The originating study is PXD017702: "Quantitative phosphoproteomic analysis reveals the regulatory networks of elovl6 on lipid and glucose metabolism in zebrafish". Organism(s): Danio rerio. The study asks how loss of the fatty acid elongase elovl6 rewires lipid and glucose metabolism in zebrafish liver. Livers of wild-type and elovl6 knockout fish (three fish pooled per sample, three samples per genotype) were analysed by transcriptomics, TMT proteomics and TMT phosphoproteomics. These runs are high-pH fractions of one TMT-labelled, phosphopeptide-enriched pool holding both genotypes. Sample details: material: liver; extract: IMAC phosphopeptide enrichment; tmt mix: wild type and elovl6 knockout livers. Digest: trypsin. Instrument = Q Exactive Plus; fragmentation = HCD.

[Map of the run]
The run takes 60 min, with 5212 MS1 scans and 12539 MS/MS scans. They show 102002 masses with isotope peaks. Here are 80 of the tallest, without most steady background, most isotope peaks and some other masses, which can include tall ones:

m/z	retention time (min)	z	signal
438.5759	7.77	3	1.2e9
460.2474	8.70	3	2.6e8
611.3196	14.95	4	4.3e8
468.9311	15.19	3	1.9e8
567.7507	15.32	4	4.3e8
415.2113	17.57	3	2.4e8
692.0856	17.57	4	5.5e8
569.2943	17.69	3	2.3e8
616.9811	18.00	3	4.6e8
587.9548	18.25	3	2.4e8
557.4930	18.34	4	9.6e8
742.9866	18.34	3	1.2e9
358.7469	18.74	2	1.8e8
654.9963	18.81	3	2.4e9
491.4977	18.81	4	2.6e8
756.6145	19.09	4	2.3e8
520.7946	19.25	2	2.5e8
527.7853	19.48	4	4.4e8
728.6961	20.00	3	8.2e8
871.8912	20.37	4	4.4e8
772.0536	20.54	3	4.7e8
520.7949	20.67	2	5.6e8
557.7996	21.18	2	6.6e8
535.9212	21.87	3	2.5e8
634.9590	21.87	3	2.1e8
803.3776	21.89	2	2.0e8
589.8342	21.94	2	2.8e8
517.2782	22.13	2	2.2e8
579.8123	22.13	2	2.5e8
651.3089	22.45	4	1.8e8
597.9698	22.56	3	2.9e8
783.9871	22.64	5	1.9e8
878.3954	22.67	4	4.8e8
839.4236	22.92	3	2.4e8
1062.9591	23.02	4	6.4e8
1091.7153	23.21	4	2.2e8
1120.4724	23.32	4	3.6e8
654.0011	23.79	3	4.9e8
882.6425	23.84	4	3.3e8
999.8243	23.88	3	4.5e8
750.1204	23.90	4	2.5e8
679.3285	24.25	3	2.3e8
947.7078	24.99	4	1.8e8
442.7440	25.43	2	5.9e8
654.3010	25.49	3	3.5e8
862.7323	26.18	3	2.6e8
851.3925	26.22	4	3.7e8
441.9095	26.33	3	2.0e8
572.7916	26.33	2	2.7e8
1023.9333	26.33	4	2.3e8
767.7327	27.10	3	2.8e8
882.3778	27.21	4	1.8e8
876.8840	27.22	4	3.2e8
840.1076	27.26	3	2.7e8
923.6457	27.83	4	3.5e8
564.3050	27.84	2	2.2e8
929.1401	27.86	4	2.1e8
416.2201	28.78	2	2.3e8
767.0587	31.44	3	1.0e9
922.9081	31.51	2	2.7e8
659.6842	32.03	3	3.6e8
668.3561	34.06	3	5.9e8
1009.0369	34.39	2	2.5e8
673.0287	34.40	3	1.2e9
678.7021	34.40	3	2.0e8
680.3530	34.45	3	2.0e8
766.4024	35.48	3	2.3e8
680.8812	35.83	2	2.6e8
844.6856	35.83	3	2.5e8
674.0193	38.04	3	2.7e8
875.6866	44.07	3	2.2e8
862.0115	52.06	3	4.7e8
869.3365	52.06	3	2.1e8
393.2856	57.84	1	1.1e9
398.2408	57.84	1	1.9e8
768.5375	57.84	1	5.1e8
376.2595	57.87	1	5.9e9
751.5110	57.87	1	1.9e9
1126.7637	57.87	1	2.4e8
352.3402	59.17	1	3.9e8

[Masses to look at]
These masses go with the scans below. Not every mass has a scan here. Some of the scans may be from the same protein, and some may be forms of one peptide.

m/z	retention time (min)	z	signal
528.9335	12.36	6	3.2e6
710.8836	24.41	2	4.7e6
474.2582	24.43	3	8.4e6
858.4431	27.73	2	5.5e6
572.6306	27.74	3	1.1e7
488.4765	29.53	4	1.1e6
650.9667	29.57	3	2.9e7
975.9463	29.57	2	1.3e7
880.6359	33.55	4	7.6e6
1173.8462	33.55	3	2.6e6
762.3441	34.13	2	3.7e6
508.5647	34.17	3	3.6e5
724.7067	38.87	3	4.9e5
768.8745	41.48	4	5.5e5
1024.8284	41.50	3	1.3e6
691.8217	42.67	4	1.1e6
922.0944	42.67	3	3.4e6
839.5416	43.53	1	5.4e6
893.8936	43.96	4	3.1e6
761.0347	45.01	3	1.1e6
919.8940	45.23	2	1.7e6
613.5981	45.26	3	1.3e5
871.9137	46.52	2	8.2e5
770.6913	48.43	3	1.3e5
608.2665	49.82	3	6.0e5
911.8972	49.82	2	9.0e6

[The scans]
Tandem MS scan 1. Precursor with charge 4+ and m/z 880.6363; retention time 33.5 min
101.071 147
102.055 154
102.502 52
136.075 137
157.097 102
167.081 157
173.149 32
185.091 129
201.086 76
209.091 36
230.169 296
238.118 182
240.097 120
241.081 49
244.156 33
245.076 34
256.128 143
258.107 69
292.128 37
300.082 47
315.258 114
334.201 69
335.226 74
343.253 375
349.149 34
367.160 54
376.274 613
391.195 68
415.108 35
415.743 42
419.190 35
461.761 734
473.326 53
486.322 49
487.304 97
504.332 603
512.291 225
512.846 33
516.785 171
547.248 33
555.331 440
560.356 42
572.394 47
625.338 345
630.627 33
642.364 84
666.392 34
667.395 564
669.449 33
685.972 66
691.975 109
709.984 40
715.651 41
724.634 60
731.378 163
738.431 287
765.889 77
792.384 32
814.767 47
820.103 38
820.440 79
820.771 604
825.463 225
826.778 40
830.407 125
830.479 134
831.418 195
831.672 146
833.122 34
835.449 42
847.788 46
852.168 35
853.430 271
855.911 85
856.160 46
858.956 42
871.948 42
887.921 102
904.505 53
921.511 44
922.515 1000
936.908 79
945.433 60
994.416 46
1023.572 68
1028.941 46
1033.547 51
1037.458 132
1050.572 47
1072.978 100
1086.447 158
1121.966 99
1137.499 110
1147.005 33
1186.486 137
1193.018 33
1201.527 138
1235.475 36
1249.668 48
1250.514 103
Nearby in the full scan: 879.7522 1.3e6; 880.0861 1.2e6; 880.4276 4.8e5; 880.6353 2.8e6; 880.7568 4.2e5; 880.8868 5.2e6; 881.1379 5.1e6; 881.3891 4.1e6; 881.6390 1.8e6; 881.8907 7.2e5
Annotation: 101.071 imm(Q); 102.055 imm(E); 136.075 imm(Y); 157.097 int SP-CO; 167.081 int SP-H2O; 185.091 int SP; 201.086 int AE; 230.169 tag ion; 238.118 int PSA-H2O; 240.097 int EQ-H2O; 244.156 y2-NH3^2; 245.076 int ED; 256.128 int PSA; 258.107 int EQ; 292.128 int YQ; 315.258 a1; 334.201 y3^2; 343.253 b1; 376.274 y1; 419.190 int PSAY; 461.761 y6^2; 486.322 y2-H2O; 487.304 y2-NH3; 504.332 y2; 512.291 b7^2; 516.785 y7-H2O^2; 547.248 int PSAYQ; 555.331 b3; 625.338 b9^2; 642.364 b4; 667.395 y3; 731.378 b11^2; 738.431 y4; 765.889 b12-H3PO4^2; 825.463 y5; 830.407 b13-H3PO4^2; 887.921 b14-H3PO4^2; 904.505 y6-H2O; 922.515 y6; 936.908 b14^2; 945.433 b15-H3PO4^2; 994.416 b15^2; 1023.572 b7; 1028.941 b16-H3PO4^2; 1033.547 y7-NH3; 1050.572 y7; 1086.447 b17-H3PO4^2; 1121.966 b18-H3PO4^2; 1186.486 b19-H3PO4^2; 1235.475 b19^2; 1249.668 b9; 1250.514 b20-H3PO4^2
Peptide candidates:
* (+229.16)-LPDSPQRPEPDS(+79.97)EDDS(+79.97)DAEQPSAYQK(+229.16)	high

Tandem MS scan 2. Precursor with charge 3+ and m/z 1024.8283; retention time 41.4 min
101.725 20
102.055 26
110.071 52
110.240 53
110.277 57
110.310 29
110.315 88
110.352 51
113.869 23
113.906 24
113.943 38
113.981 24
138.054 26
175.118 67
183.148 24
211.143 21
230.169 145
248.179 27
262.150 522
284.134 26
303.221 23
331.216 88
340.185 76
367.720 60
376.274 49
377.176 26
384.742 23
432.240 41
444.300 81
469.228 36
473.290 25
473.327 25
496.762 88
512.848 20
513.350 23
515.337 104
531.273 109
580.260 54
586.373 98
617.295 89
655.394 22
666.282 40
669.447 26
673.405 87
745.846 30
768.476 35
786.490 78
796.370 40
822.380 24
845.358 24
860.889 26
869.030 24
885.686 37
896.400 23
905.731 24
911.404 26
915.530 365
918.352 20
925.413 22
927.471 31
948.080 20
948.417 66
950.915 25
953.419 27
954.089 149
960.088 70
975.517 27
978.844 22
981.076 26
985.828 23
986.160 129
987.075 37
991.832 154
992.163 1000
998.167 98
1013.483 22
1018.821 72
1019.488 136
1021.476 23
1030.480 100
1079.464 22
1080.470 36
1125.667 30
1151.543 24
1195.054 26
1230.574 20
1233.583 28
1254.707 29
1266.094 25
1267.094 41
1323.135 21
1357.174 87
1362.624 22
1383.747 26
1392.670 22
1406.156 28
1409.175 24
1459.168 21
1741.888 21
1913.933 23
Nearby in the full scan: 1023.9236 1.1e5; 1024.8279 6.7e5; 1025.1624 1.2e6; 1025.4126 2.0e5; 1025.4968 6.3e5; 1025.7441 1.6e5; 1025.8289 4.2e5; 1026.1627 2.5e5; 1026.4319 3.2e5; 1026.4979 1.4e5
Annotation: 102.055 imm(E); 175.118 y1; 183.148 int PL-CO; 211.143 int PL; 230.169 tag ion; 262.150 y2; 303.221 a1; 331.216 b1; 340.185 int LEP; 367.720 y4^2; 377.176 y3; 432.240 y5^2; 444.300 b2; 469.228 int EPLE; 473.290 int K(+229.16)D; 496.762 y6^2; 515.337 b3; 531.273 y7-H3PO4^2; 580.260 y7^2; 586.373 b4; 617.295 y9-H3PO4^2; 655.394 b5-H2O; 666.282 y9^2; 673.405 b5; 745.846 y12-H3PO4^2; 768.476 b6-H2O; 786.490 b6; 796.370 y13-H3PO4^2; 845.358 y13^2; 860.889 y14-H3PO4^2; 915.530 b7; 925.413 y15-H3PO4^2; 992.163 p-H3PO4^3; 1018.821 p-H2O^3; 1030.480 y17-H3PO4^2; 1079.464 y17^2; 1125.667 b9; 1151.543 y19-H3PO4^2; 1195.054 y20-H3PO4^2; 1230.574 y21-H3PO4^2; 1233.583 y9-H3PO4; 1254.707 b10; 1266.094 y22-H3PO4^2; 1357.174 b22-H3PO4^2; 1362.624 y10-H3PO4; 1383.747 b11; 1406.156 b22^2; 1741.888 b15; 1913.933 b17
Peptide candidates:
* (+229.16)-TLAASLEPLEETGAEGDS(+79.97)EEK(+229.16)DSR	high

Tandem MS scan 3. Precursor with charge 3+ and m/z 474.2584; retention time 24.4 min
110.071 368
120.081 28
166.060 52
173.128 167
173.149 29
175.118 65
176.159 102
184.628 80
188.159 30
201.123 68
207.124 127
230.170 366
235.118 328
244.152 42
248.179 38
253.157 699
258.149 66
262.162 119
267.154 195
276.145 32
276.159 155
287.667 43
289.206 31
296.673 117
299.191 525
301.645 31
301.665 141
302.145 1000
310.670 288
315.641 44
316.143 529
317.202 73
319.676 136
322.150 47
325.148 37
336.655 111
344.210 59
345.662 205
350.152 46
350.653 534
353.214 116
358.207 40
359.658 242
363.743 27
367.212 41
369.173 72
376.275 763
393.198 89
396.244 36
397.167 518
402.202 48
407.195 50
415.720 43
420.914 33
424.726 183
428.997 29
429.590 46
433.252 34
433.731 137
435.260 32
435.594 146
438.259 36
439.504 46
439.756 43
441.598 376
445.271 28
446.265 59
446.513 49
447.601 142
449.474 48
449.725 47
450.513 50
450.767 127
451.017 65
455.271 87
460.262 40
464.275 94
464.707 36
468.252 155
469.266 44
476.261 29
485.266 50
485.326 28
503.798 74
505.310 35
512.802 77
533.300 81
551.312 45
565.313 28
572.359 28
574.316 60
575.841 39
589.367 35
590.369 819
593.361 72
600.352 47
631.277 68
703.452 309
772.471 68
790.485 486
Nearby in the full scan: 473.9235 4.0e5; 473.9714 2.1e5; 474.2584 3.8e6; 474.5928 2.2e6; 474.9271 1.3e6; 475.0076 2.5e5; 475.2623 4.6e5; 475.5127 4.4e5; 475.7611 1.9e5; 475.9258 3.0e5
Annotation: 110.071 imm(H); 173.128 int SL-CO; 201.123 int SL; 207.124 int PH-CO; 230.170 tag ion; 235.118 int PH; 267.154 b3-H3PO4^2; 310.670 b4-H3PO4^2; 316.143 b3^2; 322.150 int PHS; 350.653 b4-H2O^2; 359.658 b4^2; 367.212 b5-H3PO4^2; 369.173 a1; 376.275 y1; 396.244 b2-H3PO4; 397.167 b1; 407.195 b5-H2O^2; 424.726 b6-H3PO4^2; 441.598 p-H3PO4^3; 455.271 y6-H2O^2; 464.275 y6^2; 464.707 b6-H2O^2; 468.252 p-H2O^3; 503.798 y7-H2O^2; 512.802 y7^2; 533.300 b3-H3PO4; 572.359 y3-H2O; 590.369 y3; 631.277 b3; 703.452 y4; 772.471 y5-H2O; 790.485 y5
Peptide candidates:
* (+229.16)-S(+79.97)PHSLDVK(+229.16)	high

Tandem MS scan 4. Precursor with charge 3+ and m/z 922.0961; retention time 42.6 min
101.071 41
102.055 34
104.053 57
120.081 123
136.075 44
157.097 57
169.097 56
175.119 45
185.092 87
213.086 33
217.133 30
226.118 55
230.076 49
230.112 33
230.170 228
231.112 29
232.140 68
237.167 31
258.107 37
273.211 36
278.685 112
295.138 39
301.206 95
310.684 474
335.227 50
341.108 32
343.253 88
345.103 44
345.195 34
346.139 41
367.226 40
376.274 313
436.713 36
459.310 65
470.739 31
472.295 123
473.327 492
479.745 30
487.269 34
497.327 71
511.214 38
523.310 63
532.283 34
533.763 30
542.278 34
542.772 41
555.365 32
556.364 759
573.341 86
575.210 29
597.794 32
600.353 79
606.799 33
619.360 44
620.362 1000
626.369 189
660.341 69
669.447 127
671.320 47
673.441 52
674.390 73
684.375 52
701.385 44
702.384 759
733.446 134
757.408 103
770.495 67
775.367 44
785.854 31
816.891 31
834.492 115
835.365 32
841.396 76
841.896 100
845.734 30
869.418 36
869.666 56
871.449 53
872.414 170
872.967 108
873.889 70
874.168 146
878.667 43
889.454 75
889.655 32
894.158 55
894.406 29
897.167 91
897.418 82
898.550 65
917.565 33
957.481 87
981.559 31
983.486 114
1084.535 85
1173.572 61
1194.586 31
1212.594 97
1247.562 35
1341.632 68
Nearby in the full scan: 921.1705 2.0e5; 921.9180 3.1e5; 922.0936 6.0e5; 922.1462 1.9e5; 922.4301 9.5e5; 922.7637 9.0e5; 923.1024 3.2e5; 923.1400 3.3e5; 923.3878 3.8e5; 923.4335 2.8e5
Annotation: 101.071 imm(Q); 102.055 imm(E); 104.053 imm(M); 120.081 imm(F); 230.076 int ND; 230.112 int TQ; 230.170 tag ion; 258.107 int QE; 278.685 y3-CH4SO^2; 310.684 y3^2; 335.227 y4-CH4SO^2; 343.253 b1; 345.103 int NDD; 367.226 y4^2; 376.274 y1; 459.310 y2-CH4SO; 472.295 b2; 523.310 y2; 556.364 y3-CH4SO; 573.341 b3; 597.794 y8-NH3^2; 620.362 y3; 669.447 y4-CH4SO; 674.390 a4; 684.375 b4-H2O; 702.384 b4; 733.446 y4; 770.495 y5-CH4SO; 834.492 y5; 917.565 y6-CH4SO; 981.559 y6; 983.486 b7-H3PO4; 1084.535 b8-H3PO4; 1194.586 y8-NH3; 1212.594 b9-H3PO4; 1341.632 b10-H3PO4
Peptide candidates:
* (+229.16)-IETEPS(+79.97)DTQENDDFTLPM(+15.99)K(+229.16)	fairly high
* (+229.16)-IETEPSDT(+79.97)QENDDFTLPM(+15.99)K(+229.16)	very low
These differ only in where the modification sits.

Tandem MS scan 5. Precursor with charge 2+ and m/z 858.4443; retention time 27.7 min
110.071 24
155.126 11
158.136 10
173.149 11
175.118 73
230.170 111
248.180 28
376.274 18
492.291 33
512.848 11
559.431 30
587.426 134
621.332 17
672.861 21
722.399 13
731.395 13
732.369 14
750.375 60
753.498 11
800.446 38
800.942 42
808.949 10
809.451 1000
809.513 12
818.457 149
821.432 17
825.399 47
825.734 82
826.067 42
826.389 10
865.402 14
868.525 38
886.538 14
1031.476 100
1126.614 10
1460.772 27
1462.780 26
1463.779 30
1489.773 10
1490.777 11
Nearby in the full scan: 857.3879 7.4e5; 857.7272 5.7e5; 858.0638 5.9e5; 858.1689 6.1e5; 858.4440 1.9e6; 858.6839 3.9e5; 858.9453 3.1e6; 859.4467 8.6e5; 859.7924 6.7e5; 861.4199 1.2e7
Annotation: 175.118 y1; 230.170 tag ion; 492.291 y4; 559.431 a1; 587.426 b1; 621.332 y5; 672.861 b8-H3PO4^2; 722.399 b9-H3PO4^2; 732.369 y6-H2O; 750.375 y6; 753.498 b3-H3PO4; 809.451 p-H3PO4^2; 865.402 y7; 868.525 b4-H3PO4; 1031.476 y9-H3PO4; 1126.614 b6-H3PO4
Peptide candidates:
* (+229.16)-K(+229.16)PS(+79.97)DEEFAVR	high

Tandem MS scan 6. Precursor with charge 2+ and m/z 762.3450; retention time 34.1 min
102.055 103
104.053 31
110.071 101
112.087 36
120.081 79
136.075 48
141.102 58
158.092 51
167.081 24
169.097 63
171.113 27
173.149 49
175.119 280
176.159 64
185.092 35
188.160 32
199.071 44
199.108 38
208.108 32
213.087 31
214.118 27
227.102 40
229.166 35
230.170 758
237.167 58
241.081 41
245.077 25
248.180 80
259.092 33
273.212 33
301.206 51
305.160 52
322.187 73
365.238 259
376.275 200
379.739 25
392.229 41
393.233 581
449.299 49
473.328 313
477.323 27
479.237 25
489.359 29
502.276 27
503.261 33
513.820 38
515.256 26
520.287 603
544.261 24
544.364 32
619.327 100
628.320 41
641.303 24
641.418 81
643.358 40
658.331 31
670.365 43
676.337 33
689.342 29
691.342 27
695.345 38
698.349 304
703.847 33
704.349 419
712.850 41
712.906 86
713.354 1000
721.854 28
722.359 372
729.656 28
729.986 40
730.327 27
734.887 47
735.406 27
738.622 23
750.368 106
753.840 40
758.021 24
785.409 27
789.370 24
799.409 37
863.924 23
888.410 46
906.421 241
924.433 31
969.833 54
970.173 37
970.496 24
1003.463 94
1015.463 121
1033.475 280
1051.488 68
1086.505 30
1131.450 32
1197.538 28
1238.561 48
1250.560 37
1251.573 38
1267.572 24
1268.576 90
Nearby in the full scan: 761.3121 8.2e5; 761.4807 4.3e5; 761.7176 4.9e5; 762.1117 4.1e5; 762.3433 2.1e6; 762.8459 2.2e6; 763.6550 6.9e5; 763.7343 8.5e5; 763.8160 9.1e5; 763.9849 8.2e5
Annotation: 102.055 imm(E); 104.053 imm(M); 112.087 imm(R-NH3); 120.081 imm(F); 136.075 imm(Y); 158.092 y1-NH3; 171.113 int PT-CO; 175.119 y1; 199.108 int PT; 227.102 int PE; 230.170 tag ion; 305.160 y2-NH3; 322.187 y2; 365.238 a1; 393.233 b1; 502.276 y4-H2O; 503.261 y4-NH3; 520.287 y4; 619.327 b3; 676.337 y6-H3PO4; 713.354 p-H3PO4^2; 750.368 b4; 906.421 b6-H3PO4; 1033.475 y9-H3PO4; 1131.450 y9
Peptide candidates:
* (+229.16)-YPEMSS(+79.97)PTFR	fairly high
* (+229.16)-YPEMS(+79.97)SPTFR	very low
These differ only in where the modification sits.

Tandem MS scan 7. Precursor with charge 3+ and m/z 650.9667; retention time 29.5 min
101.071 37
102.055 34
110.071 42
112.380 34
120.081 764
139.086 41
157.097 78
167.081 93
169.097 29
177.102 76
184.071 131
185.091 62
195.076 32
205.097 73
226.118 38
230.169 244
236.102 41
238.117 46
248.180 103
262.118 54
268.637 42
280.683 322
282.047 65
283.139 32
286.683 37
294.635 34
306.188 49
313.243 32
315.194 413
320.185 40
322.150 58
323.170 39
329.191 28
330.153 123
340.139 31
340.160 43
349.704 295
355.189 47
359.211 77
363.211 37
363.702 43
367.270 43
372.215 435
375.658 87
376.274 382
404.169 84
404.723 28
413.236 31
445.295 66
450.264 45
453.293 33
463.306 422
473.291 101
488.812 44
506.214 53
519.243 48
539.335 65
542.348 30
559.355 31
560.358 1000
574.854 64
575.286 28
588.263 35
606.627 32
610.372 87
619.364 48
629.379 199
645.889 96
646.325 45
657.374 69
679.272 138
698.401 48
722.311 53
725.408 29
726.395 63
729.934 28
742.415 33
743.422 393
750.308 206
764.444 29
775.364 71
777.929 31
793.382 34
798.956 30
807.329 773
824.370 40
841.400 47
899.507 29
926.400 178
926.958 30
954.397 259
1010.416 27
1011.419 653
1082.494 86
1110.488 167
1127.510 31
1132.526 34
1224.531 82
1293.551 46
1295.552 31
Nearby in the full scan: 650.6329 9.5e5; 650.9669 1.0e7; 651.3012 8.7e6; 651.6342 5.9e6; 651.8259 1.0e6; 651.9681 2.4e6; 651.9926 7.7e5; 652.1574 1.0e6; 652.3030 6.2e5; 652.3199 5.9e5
Annotation: 102.055 imm(E); 120.081 imm(F); 157.097 int GV; 167.081 int PS-H2O; 177.102 int GF-CO; 185.091 int PS; 205.097 int GF; 230.169 tag ion; 262.118 int GFG; 280.683 y3^2; 282.047 int NS(+79.97); 315.194 y4-H3PO4^2; 359.211 b1; 372.215 y5-H3PO4^2; 376.274 y1; 445.295 y2-H2O; 450.264 y7-H3PO4^2; 463.306 y2; 519.243 b2; 542.348 y3-H2O; 560.358 y3; 629.379 y4-H3PO4; 679.272 b3; 722.311 a4; 743.422 y5-H3PO4; 750.308 b4; 807.329 b5; 824.370 y5-NH3; 841.400 y5; 899.507 y7-H3PO4; 926.400 a6; 954.397 b6; 1011.419 b7; 1082.494 a8; 1110.488 b8; 1224.531 b9; 1293.551 b10-H3PO4
Peptide candidates:
* (+229.16)-EC(+57.02)C(+57.02)AGFGVNS(+79.97)PSK(+229.16)	high

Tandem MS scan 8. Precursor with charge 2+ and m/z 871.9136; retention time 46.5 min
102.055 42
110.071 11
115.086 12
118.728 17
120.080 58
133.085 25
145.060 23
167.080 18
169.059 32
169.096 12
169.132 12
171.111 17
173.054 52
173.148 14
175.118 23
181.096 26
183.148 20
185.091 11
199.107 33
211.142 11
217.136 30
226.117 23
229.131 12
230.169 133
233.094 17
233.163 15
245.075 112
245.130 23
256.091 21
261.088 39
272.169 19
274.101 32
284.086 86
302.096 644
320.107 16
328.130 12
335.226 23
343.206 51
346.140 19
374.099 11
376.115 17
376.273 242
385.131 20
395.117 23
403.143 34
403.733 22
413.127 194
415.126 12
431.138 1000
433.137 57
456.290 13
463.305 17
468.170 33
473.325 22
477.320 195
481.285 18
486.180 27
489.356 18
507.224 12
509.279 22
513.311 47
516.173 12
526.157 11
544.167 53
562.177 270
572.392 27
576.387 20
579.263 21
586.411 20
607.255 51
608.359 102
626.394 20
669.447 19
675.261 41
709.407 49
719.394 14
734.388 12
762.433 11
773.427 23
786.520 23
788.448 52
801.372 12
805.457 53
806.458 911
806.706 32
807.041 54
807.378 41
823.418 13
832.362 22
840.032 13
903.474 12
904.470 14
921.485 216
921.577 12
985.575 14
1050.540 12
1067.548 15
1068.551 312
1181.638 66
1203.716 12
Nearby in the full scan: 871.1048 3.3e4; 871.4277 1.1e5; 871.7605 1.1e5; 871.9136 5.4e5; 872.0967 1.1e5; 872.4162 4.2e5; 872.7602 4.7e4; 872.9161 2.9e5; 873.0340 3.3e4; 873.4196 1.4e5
Annotation: 102.055 a1; 120.080 imm(F); 145.060 int GD-CO; 169.059 b2-H2O; 171.111 int PT-CO; 173.054 int GD; 181.096 int PT-H2O; 199.107 int PT; 217.136 int MI-CO; 230.169 tag ion; 233.094 int TM; 245.075 int DE; 245.130 int MI; 261.088 int EM; 274.101 a3; 284.086 b3-H2O; 302.096 b3; 376.115 int DEM; 376.273 y1; 403.143 a4; 413.127 b4-H2O; 431.138 b4; 433.137 int GDEM; 477.320 y2; 507.224 int MIFD; 544.167 b5-H2O; 562.177 b5; 608.359 y3; 675.261 b6; 709.407 y4; 788.448 y5-H2O; 806.458 y5; 807.378 y12^2; 903.474 y6-H2O; 921.485 y6; 1050.540 y7-H2O; 1068.551 y7; 1181.638 y8
Peptide candidates:
* (+42.01)-SGDEMIFDPTMTK(+229.16)	high

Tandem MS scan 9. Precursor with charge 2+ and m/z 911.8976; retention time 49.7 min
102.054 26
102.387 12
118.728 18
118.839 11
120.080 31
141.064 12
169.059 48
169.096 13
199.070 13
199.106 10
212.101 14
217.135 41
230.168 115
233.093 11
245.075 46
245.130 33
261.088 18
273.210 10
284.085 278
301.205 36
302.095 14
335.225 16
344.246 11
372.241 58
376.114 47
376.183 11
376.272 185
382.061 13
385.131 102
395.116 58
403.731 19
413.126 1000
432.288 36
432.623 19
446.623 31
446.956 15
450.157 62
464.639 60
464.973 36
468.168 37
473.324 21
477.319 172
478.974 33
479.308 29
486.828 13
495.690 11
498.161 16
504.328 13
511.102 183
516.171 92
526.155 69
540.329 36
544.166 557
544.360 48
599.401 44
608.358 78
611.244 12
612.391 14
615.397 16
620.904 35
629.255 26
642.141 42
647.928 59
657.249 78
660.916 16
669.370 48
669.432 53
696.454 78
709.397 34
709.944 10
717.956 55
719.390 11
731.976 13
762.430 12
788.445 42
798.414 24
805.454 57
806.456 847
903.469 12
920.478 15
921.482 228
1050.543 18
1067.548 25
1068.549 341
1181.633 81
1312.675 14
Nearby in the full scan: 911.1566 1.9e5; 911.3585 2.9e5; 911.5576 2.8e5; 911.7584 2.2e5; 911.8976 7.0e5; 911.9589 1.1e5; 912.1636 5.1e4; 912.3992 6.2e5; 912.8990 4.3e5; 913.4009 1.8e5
Relative to scan 8, the neutral mass is about 79.97 Da heavier. Recurring here: that scan's y1, y2, y3, y5, y6, y7 and y8. Moved by the same mass: that scan's b3 to 382.061, b4 to 511.102, b5 to 642.141.
Annotation: 102.054 imm(E); 120.080 imm(F); 169.059 b2-H3PO4; 199.106 int PT; 217.135 int MI-CO; 230.168 tag ion; 233.093 int TM; 245.075 int DE; 245.130 int MI; 261.088 int EM; 284.085 b3-H3PO4; 302.095 int GDE; 376.114 int DEM; 376.183 int IFD; 376.272 y1; 382.061 b3; 413.126 b4-H3PO4; 477.319 y2; 511.102 b4; 544.166 b5-H3PO4; 608.358 y3; 642.141 b5; 657.249 b6-H3PO4; 788.445 y5-H2O; 806.456 y5; 903.469 y6-H2O; 921.482 y6; 1050.543 y7-H2O; 1068.549 y7; 1181.633 y8; 1312.675 y9
Peptide candidates:
* (+42.01)-S(+79.97)GDEMIFDPTMTK(+229.16)	high

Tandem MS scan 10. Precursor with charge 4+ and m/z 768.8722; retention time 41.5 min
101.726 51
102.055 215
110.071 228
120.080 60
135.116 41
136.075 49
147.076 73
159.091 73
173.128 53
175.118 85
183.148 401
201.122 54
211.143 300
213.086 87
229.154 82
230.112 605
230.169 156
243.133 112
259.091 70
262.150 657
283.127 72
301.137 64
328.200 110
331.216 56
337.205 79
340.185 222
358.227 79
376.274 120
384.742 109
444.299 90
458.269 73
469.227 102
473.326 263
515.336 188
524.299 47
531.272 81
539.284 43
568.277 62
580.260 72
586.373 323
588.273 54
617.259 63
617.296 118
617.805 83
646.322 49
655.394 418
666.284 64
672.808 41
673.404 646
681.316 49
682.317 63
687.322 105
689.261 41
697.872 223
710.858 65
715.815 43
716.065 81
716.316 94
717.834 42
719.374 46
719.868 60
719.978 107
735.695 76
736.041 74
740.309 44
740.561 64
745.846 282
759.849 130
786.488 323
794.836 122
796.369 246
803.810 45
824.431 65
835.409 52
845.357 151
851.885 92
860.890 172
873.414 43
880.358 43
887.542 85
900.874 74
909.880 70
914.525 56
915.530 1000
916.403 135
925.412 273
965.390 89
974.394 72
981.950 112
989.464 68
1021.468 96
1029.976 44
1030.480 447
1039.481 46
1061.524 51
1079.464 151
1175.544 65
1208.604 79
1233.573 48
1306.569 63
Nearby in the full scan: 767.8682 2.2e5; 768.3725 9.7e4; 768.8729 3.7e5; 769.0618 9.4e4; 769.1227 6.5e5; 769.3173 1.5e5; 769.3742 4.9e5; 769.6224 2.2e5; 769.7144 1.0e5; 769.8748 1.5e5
Same neutral mass as scan 2, in a different charge state and at about the same time. Recurring here: that scan's b6, b7, y1, y2, y7^2, y9^2, y13^2 and y17^2.
Annotation: 102.055 imm(E); 173.128 int SL-CO; 175.118 y1; 183.148 int PL-CO; 201.122 int SL; 211.143 int PL; 230.112 int AAS; 230.169 tag ion; 243.133 int LE; 259.091 int EE; 262.150 y2; 331.216 b1; 340.185 int LEP; 444.299 b2; 469.227 int EPLE; 515.336 b3; 531.272 y7-H3PO4^2; 580.260 y7^2; 586.373 b4; 617.296 y9-H3PO4^2; 655.394 b5-H2O; 666.284 y9^2; 673.404 b5; 719.978 y17^3; 745.846 y12-H3PO4^2; 786.488 b6; 794.836 y12^2; 796.369 y13-H3PO4^2; 845.357 y13^2; 860.890 y14-H3PO4^2; 900.874 y14-H2O^2; 909.880 y14^2; 915.530 b7; 925.412 y15-H3PO4^2; 965.390 y15-H2O^2; 974.394 y15^2; 981.950 y16-H3PO4^2; 1030.480 y17-H3PO4^2; 1079.464 y17^2; 1306.569 y22-NH3^2
Peptide candidates:
* (+229.16)-TLAASLEPLEETGAEGDS(+79.97)EEK(+229.16)DSR	high

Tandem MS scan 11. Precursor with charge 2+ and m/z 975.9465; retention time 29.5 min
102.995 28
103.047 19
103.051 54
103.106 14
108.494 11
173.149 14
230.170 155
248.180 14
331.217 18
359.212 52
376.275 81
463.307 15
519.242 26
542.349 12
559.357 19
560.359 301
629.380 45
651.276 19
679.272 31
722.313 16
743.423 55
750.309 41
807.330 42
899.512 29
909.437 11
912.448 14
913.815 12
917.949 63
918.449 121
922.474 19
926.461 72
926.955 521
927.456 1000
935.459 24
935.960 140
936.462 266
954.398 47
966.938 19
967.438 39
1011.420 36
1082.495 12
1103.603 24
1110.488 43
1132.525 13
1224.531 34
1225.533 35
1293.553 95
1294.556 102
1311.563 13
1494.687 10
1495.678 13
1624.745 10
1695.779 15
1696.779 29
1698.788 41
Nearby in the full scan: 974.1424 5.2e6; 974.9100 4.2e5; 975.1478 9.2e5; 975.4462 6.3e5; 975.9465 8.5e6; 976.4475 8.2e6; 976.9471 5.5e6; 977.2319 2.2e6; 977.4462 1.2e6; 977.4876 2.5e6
Same neutral mass as scan 7, at another charge and at about the same time. Recurring here: scan 7's b5, b6, b7, b8, b9, y1, y2 and y3.
Annotation: 230.170 tag ion; 331.217 a1; 359.212 b1; 376.275 y1; 463.307 y2; 519.242 b2; 542.349 y3-H2O; 560.359 y3; 629.380 y4-H3PO4; 651.276 a3; 679.272 b3; 722.313 a4; 743.423 y5-H3PO4; 750.309 b4; 807.330 b5; 899.512 y7-H3PO4; 926.955 p-H3PO4^2; 927.456 p-H3PO4^2 iso1; 954.398 b6; 966.938 p-H2O^2; 967.438 p-NH3^2; 1011.420 b7; 1082.495 a8; 1103.603 y9-H3PO4; 1110.488 b8; 1224.531 b9; 1225.533 b9 iso1; 1293.553 b10-H3PO4; 1294.556 b10-H3PO4 iso1; 1494.687 y12-H3PO4; 1495.678 y12-H3PO4 iso1
Peptide candidates:
* (+229.16)-EC(+57.02)C(+57.02)AGFGVNS(+79.97)PSK(+229.16)	high

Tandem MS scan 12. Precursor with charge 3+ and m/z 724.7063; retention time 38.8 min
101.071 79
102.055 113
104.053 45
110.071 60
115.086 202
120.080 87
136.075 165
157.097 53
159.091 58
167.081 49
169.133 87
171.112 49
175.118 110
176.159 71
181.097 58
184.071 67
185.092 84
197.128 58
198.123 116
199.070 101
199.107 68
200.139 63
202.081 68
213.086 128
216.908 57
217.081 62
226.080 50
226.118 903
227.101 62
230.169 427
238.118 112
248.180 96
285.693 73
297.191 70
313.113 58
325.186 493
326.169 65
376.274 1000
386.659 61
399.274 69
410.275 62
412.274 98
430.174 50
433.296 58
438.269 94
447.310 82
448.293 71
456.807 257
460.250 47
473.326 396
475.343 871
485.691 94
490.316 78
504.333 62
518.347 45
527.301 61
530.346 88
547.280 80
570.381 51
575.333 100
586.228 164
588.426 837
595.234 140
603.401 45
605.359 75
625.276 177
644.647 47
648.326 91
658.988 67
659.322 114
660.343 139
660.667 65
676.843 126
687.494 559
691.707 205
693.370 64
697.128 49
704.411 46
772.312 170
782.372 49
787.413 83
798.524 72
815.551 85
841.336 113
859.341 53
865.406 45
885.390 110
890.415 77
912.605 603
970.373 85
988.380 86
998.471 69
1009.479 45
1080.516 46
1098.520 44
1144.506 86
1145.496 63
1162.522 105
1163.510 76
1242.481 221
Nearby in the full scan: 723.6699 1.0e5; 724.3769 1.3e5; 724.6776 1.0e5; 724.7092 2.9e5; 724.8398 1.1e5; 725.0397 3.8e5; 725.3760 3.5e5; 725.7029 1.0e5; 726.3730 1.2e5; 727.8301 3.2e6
Annotation: 101.071 imm(Q); 102.055 imm(E); 104.053 imm(M); 184.071 int NS-H2O; 198.123 int PQ-CO; 199.070 int SE-H2O; 202.081 int NS; 217.081 int SE; 226.118 int PQ; 230.169 tag ion; 325.186 int PQV; 376.274 y1; 412.274 b2-H3PO4; 438.269 int PQVL; 448.293 y6-NH3^2; 456.807 y6^2; 475.343 y2; 527.301 b3-H3PO4; 588.426 y3; 625.276 b3; 687.494 y4; 772.312 b4; 798.524 y5-NH3; 815.551 y5; 841.336 b5-H2O; 859.341 b5; 890.415 b6-H3PO4; 912.605 y6; 970.373 b6-H2O; 988.380 b6; 1162.522 b9-H3PO4; 1242.481 b9-H2O
Peptide candidates:
* (+229.16)-S(+79.97)LDM(+15.99)SENSAPQVLVK(+229.16)	high

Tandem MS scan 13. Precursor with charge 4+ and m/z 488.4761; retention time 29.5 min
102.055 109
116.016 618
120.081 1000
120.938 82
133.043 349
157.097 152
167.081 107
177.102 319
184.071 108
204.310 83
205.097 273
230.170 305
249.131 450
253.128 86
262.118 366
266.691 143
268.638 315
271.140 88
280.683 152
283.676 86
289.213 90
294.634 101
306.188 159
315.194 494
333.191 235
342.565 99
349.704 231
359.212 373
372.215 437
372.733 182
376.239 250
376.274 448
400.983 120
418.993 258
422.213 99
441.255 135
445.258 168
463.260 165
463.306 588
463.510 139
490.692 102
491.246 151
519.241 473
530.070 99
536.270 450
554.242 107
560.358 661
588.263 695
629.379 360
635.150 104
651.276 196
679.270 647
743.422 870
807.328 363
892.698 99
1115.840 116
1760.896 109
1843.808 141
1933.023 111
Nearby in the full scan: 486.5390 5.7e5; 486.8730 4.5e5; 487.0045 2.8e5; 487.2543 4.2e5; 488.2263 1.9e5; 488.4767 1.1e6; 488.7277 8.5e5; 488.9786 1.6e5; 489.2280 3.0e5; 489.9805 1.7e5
Same neutral mass as scan 7, at another charge and at about the same time. The peaks in common include that scan's b1, b2, b3, b5, y1, y2, y3 and y3^2.
Annotation: 102.055 imm(E); 120.081 imm(F); 133.043 imm(C(cam)); 157.097 int GV; 177.102 int GF-CO; 205.097 int GF; 230.170 tag ion; 262.118 int GFG; 271.140 int GVN; 280.683 y3^2; 315.194 y4-H3PO4^2; 359.212 b1; 372.215 y5-H3PO4^2; 376.274 y1; 463.306 y2; 491.246 a2; 519.241 b2; 560.358 y3; 629.379 y4-H3PO4; 651.276 a3; 679.270 b3; 743.422 y5-H3PO4; 807.328 b5
Peptide candidates:
* (+229.16)-EC(+57.02)C(+57.02)AGFGVNS(+79.97)PSK(+229.16)	high

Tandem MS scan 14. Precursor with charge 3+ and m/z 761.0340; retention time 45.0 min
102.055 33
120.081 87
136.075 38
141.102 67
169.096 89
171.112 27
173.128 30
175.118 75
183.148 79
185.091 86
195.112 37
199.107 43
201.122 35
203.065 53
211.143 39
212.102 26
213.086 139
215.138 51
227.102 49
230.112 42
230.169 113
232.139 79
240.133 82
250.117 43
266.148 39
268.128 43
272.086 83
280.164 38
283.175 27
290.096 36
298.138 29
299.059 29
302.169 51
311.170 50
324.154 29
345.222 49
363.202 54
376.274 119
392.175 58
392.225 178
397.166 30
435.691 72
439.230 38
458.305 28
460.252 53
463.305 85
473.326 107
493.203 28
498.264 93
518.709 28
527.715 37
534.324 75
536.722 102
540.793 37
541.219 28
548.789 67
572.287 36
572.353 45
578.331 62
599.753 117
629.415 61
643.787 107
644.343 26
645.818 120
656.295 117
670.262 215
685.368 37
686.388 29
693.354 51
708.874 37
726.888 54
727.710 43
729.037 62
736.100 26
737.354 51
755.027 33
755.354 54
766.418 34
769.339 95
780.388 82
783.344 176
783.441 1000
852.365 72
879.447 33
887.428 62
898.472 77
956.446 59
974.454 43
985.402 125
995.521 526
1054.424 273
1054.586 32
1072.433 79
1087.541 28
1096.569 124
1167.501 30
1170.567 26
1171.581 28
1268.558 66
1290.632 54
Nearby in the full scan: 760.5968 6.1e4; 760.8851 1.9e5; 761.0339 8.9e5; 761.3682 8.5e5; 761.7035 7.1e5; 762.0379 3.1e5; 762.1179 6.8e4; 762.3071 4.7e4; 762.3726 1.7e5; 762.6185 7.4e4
Annotation: 102.055 imm(E); 171.112 int LG; 173.128 int LS-CO; 175.118 y1; 185.091 int PD-CO; 199.107 int TP; 201.122 int LS; 203.065 int SD; 212.102 int PN; 213.086 int PD; 215.138 int LT; 230.169 tag ion; 232.139 y2; 272.086 int SDS-H2O; 290.096 int SDS; 302.169 int SLT; 345.222 y3; 392.225 y7^2; 397.166 b1; 439.230 int PNNL; 458.305 y4; 498.264 y9^2; 541.219 b3; 548.789 y10^2; 572.287 b4-H3PO4; 572.353 y5; 670.262 b4; 685.368 b5-H3PO4; 686.388 y6; 755.027 p-H2O^3; 755.354 p-NH3^3; 766.418 y7-NH3; 783.344 b5; 783.441 y7; 852.365 b6-H2O; 887.428 b7-H3PO4; 898.472 y8; 974.454 b8-H3PO4; 985.402 b7; 995.521 y9; 1054.424 b8-H2O; 1072.433 b8; 1087.541 b9-H3PO4; 1096.569 y10; 1167.501 b9-H2O; 1268.558 b10-H2O
Peptide candidates:
* (+229.16)-S(+79.97)SGELSDSLTPDPNNLLGR	medium
* (+229.16)-SS(+79.97)GELSDSLTPDPNNLLGR	very low
These differ only in where the modification sits.

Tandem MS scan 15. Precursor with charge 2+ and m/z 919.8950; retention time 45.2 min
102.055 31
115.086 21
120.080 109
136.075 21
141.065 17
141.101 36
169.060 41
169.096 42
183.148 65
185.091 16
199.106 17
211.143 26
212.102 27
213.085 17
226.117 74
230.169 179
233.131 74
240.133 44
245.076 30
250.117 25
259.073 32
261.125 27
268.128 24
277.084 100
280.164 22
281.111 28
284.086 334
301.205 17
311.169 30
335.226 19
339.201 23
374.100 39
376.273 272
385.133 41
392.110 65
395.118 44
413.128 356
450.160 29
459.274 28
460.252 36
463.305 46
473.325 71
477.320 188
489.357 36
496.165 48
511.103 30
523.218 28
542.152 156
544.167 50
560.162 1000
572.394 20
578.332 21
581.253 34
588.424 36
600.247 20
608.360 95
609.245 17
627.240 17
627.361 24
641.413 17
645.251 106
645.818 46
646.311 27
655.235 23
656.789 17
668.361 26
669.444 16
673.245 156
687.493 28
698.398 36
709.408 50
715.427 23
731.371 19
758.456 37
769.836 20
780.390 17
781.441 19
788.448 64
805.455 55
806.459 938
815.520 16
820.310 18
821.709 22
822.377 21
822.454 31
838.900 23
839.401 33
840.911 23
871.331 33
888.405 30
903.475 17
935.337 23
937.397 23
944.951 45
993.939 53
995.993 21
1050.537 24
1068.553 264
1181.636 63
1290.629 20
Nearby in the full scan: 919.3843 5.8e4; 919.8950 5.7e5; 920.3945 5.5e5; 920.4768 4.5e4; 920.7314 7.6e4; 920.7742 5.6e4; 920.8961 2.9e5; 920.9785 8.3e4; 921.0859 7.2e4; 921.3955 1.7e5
Against scan 9, the neutral mass is about 15.99 Da heavier. Recurring here: scan 9's b4, y1, y2, y3, y5, y7 and y8.
Annotation: 102.055 imm(E); 120.080 imm(F); 169.060 b2-H3PO4; 185.091 int DP-CO; 199.106 int PT; 213.085 int DP; 230.169 tag ion; 233.131 int M(+15.99)I-CO; 245.076 int DE; 259.073 int EM(+15.99)-H2O; 261.125 int M(+15.99)I; 277.084 int EM(+15.99); 284.086 b3-H3PO4; 374.100 int DEM(+15.99)-H2O; 376.273 y1; 392.110 int DEM(+15.99); 413.128 b4-H3PO4; 477.320 y2; 511.103 b4; 523.218 int M(+15.99)IFD; 560.162 b5-H3PO4; 608.360 y3; 673.245 b6-H3PO4; 709.408 y4; 788.448 y5-H2O; 806.459 y5; 820.310 b7-H3PO4; 903.475 y6-H2O; 935.337 b8-H3PO4; 1050.537 y7-H2O; 1068.553 y7; 1181.636 y8
Peptide candidates:
* (+42.01)-S(+79.97)GDEM(+15.99)IFDPTMTK(+229.16)	high

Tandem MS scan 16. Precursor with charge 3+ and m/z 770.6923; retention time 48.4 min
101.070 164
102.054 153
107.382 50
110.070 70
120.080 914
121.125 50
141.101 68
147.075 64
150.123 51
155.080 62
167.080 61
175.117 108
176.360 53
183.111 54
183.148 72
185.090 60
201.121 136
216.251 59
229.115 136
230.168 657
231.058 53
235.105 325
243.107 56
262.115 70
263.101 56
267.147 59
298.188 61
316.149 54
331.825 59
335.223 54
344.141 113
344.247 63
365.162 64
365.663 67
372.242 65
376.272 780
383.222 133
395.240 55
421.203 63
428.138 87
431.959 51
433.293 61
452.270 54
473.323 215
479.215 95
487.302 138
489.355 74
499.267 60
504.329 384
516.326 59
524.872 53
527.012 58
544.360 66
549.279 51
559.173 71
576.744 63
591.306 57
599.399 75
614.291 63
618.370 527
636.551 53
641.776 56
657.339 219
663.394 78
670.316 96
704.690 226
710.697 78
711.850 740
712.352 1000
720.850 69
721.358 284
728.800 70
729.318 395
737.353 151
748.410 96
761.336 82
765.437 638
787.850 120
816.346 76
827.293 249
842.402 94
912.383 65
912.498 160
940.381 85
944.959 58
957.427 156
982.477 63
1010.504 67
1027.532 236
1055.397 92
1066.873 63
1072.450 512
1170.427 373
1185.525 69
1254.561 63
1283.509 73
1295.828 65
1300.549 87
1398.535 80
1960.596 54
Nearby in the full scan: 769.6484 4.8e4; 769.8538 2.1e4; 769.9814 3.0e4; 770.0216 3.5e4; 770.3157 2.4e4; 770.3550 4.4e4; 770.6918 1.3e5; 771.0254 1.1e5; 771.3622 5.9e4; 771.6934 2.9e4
Annotation: 101.070 imm(Q); 102.054 imm(E); 120.080 imm(F); 201.121 int DL-CO; 229.115 int DL; 230.168 tag ion; 231.058 int DD; 235.105 int N(+0.98)F-CO; 243.107 int NQ; 262.115 int FN; 263.101 int N(+0.98)F; 344.141 int DDL; 376.272 y1; 383.222 y4^2; 487.302 y2-NH3; 499.267 b3-H3PO4; 504.329 y2; 614.291 b4-H3PO4; 618.370 y3; 729.318 b5-H3PO4; 748.410 y4-NH3; 765.437 y4; 827.293 b5; 842.402 b6-H3PO4; 912.383 a6; 912.498 y5; 940.381 b6; 957.427 b7-H3PO4; 1010.504 y6-NH3; 1027.532 y6; 1055.397 b7; 1072.450 b8-H3PO4; 1170.427 b8; 1185.525 b9-H3PO4; 1283.509 b9; 1300.549 b10-H3PO4; 1398.535 b10
Peptide candidates:
* (+229.16)-EAS(+79.97)DDLDDLN(+0.98)FFNQK(+229.16)	fairly high

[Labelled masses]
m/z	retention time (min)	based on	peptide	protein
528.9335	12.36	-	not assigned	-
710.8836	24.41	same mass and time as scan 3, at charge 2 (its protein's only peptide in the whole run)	(+229.16)-S(+79.97)PHSLDVK(+229.16)	si:ch211-195b21.5 (rests on one peptide)
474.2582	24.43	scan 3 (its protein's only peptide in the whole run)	(+229.16)-S(+79.97)PHSLDVK(+229.16)	si:ch211-195b21.5 (rests on one peptide)
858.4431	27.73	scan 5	(+229.16)-K(+229.16)PS(+79.97)DEEFAVR	arhgef7b
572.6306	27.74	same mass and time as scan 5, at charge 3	(+229.16)-K(+229.16)PS(+79.97)DEEFAVR	arhgef7b
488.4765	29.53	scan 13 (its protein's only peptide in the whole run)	(+229.16)-EC(+57.02)C(+57.02)AGFGVNS(+79.97)PSK(+229.16)	heatr3 (rests on one peptide)
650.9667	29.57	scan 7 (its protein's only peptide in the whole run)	(+229.16)-EC(+57.02)C(+57.02)AGFGVNS(+79.97)PSK(+229.16)	heatr3 (rests on one peptide)
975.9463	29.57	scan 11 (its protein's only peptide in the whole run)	(+229.16)-EC(+57.02)C(+57.02)AGFGVNS(+79.97)PSK(+229.16)	heatr3 (rests on one peptide)
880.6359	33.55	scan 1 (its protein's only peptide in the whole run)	(+229.16)-LPDSPQRPEPDS(+79.97)EDDS(+79.97)DAEQPSAYQK(+229.16)	utp25 (rests on one peptide)
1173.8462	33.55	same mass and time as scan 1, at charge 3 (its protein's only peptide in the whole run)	(+229.16)-LPDSPQRPEPDS(+79.97)EDDS(+79.97)DAEQPSAYQK(+229.16)	utp25 (rests on one peptide)
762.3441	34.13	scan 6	(+229.16)-YPEMSS(+79.97)PTFR (site uncertain)	nav2b
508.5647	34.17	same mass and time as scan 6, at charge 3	(+229.16)-YPEMSS(+79.97)PTFR (site uncertain)	nav2b
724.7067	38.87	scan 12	(+229.16)-S(+79.97)LDM(+15.99)SENSAPQVLVK(+229.16)	arhgef7b
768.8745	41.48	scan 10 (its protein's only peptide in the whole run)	(+229.16)-TLAASLEPLEETGAEGDS(+79.97)EEK(+229.16)DSR	timeless (rests on one peptide)
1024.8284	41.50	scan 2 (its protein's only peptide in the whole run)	(+229.16)-TLAASLEPLEETGAEGDS(+79.97)EEK(+229.16)DSR	timeless (rests on one peptide)
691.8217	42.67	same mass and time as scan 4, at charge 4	(+229.16)-IETEPS(+79.97)DTQENDDFTLPM(+15.99)K(+229.16) (site uncertain)	eif2s2
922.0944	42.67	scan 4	(+229.16)-IETEPS(+79.97)DTQENDDFTLPM(+15.99)K(+229.16) (site uncertain)	eif2s2
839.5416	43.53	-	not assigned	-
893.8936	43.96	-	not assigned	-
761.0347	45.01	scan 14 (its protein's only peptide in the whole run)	(+229.16)-S(+79.97)SGELSDSLTPDPNNLLGR (site uncertain)	Spindlin-W (A0AC58I0H4) (rests on one peptide)
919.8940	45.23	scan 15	(+42.01)-S(+79.97)GDEM(+15.99)IFDPTMTK(+229.16)	eif2s2
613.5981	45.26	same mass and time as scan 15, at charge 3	(+42.01)-S(+79.97)GDEM(+15.99)IFDPTMTK(+229.16)	eif2s2
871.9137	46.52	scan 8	(+42.01)-SGDEMIFDPTMTK(+229.16)	eif2s2
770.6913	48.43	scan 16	(+229.16)-EAS(+79.97)DDLDDLN(+0.98)FFNQK(+229.16)	eif2s2
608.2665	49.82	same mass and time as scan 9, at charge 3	(+42.01)-S(+79.97)GDEMIFDPTMTK(+229.16)	eif2s2
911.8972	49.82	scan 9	(+42.01)-S(+79.97)GDEMIFDPTMTK(+229.16)	eif2s2

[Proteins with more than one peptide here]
- Scans 4, 8, 9, 15 and 16: 3 peptides of Eukaryotic translation initiation factor 2 subunit 2 (eif2s2, Q6NY78). These scans cover residues 2-14, 65-79 and 102-120 of its 327 residues.
- Scans 5 and 12: 2 peptides of Rho guanine nucleotide exchange factor 7b isoform X1 (arhgef7b, A0A8M6Z5N5). These scans cover residues 154-168 and 667-676 of its 856 residues.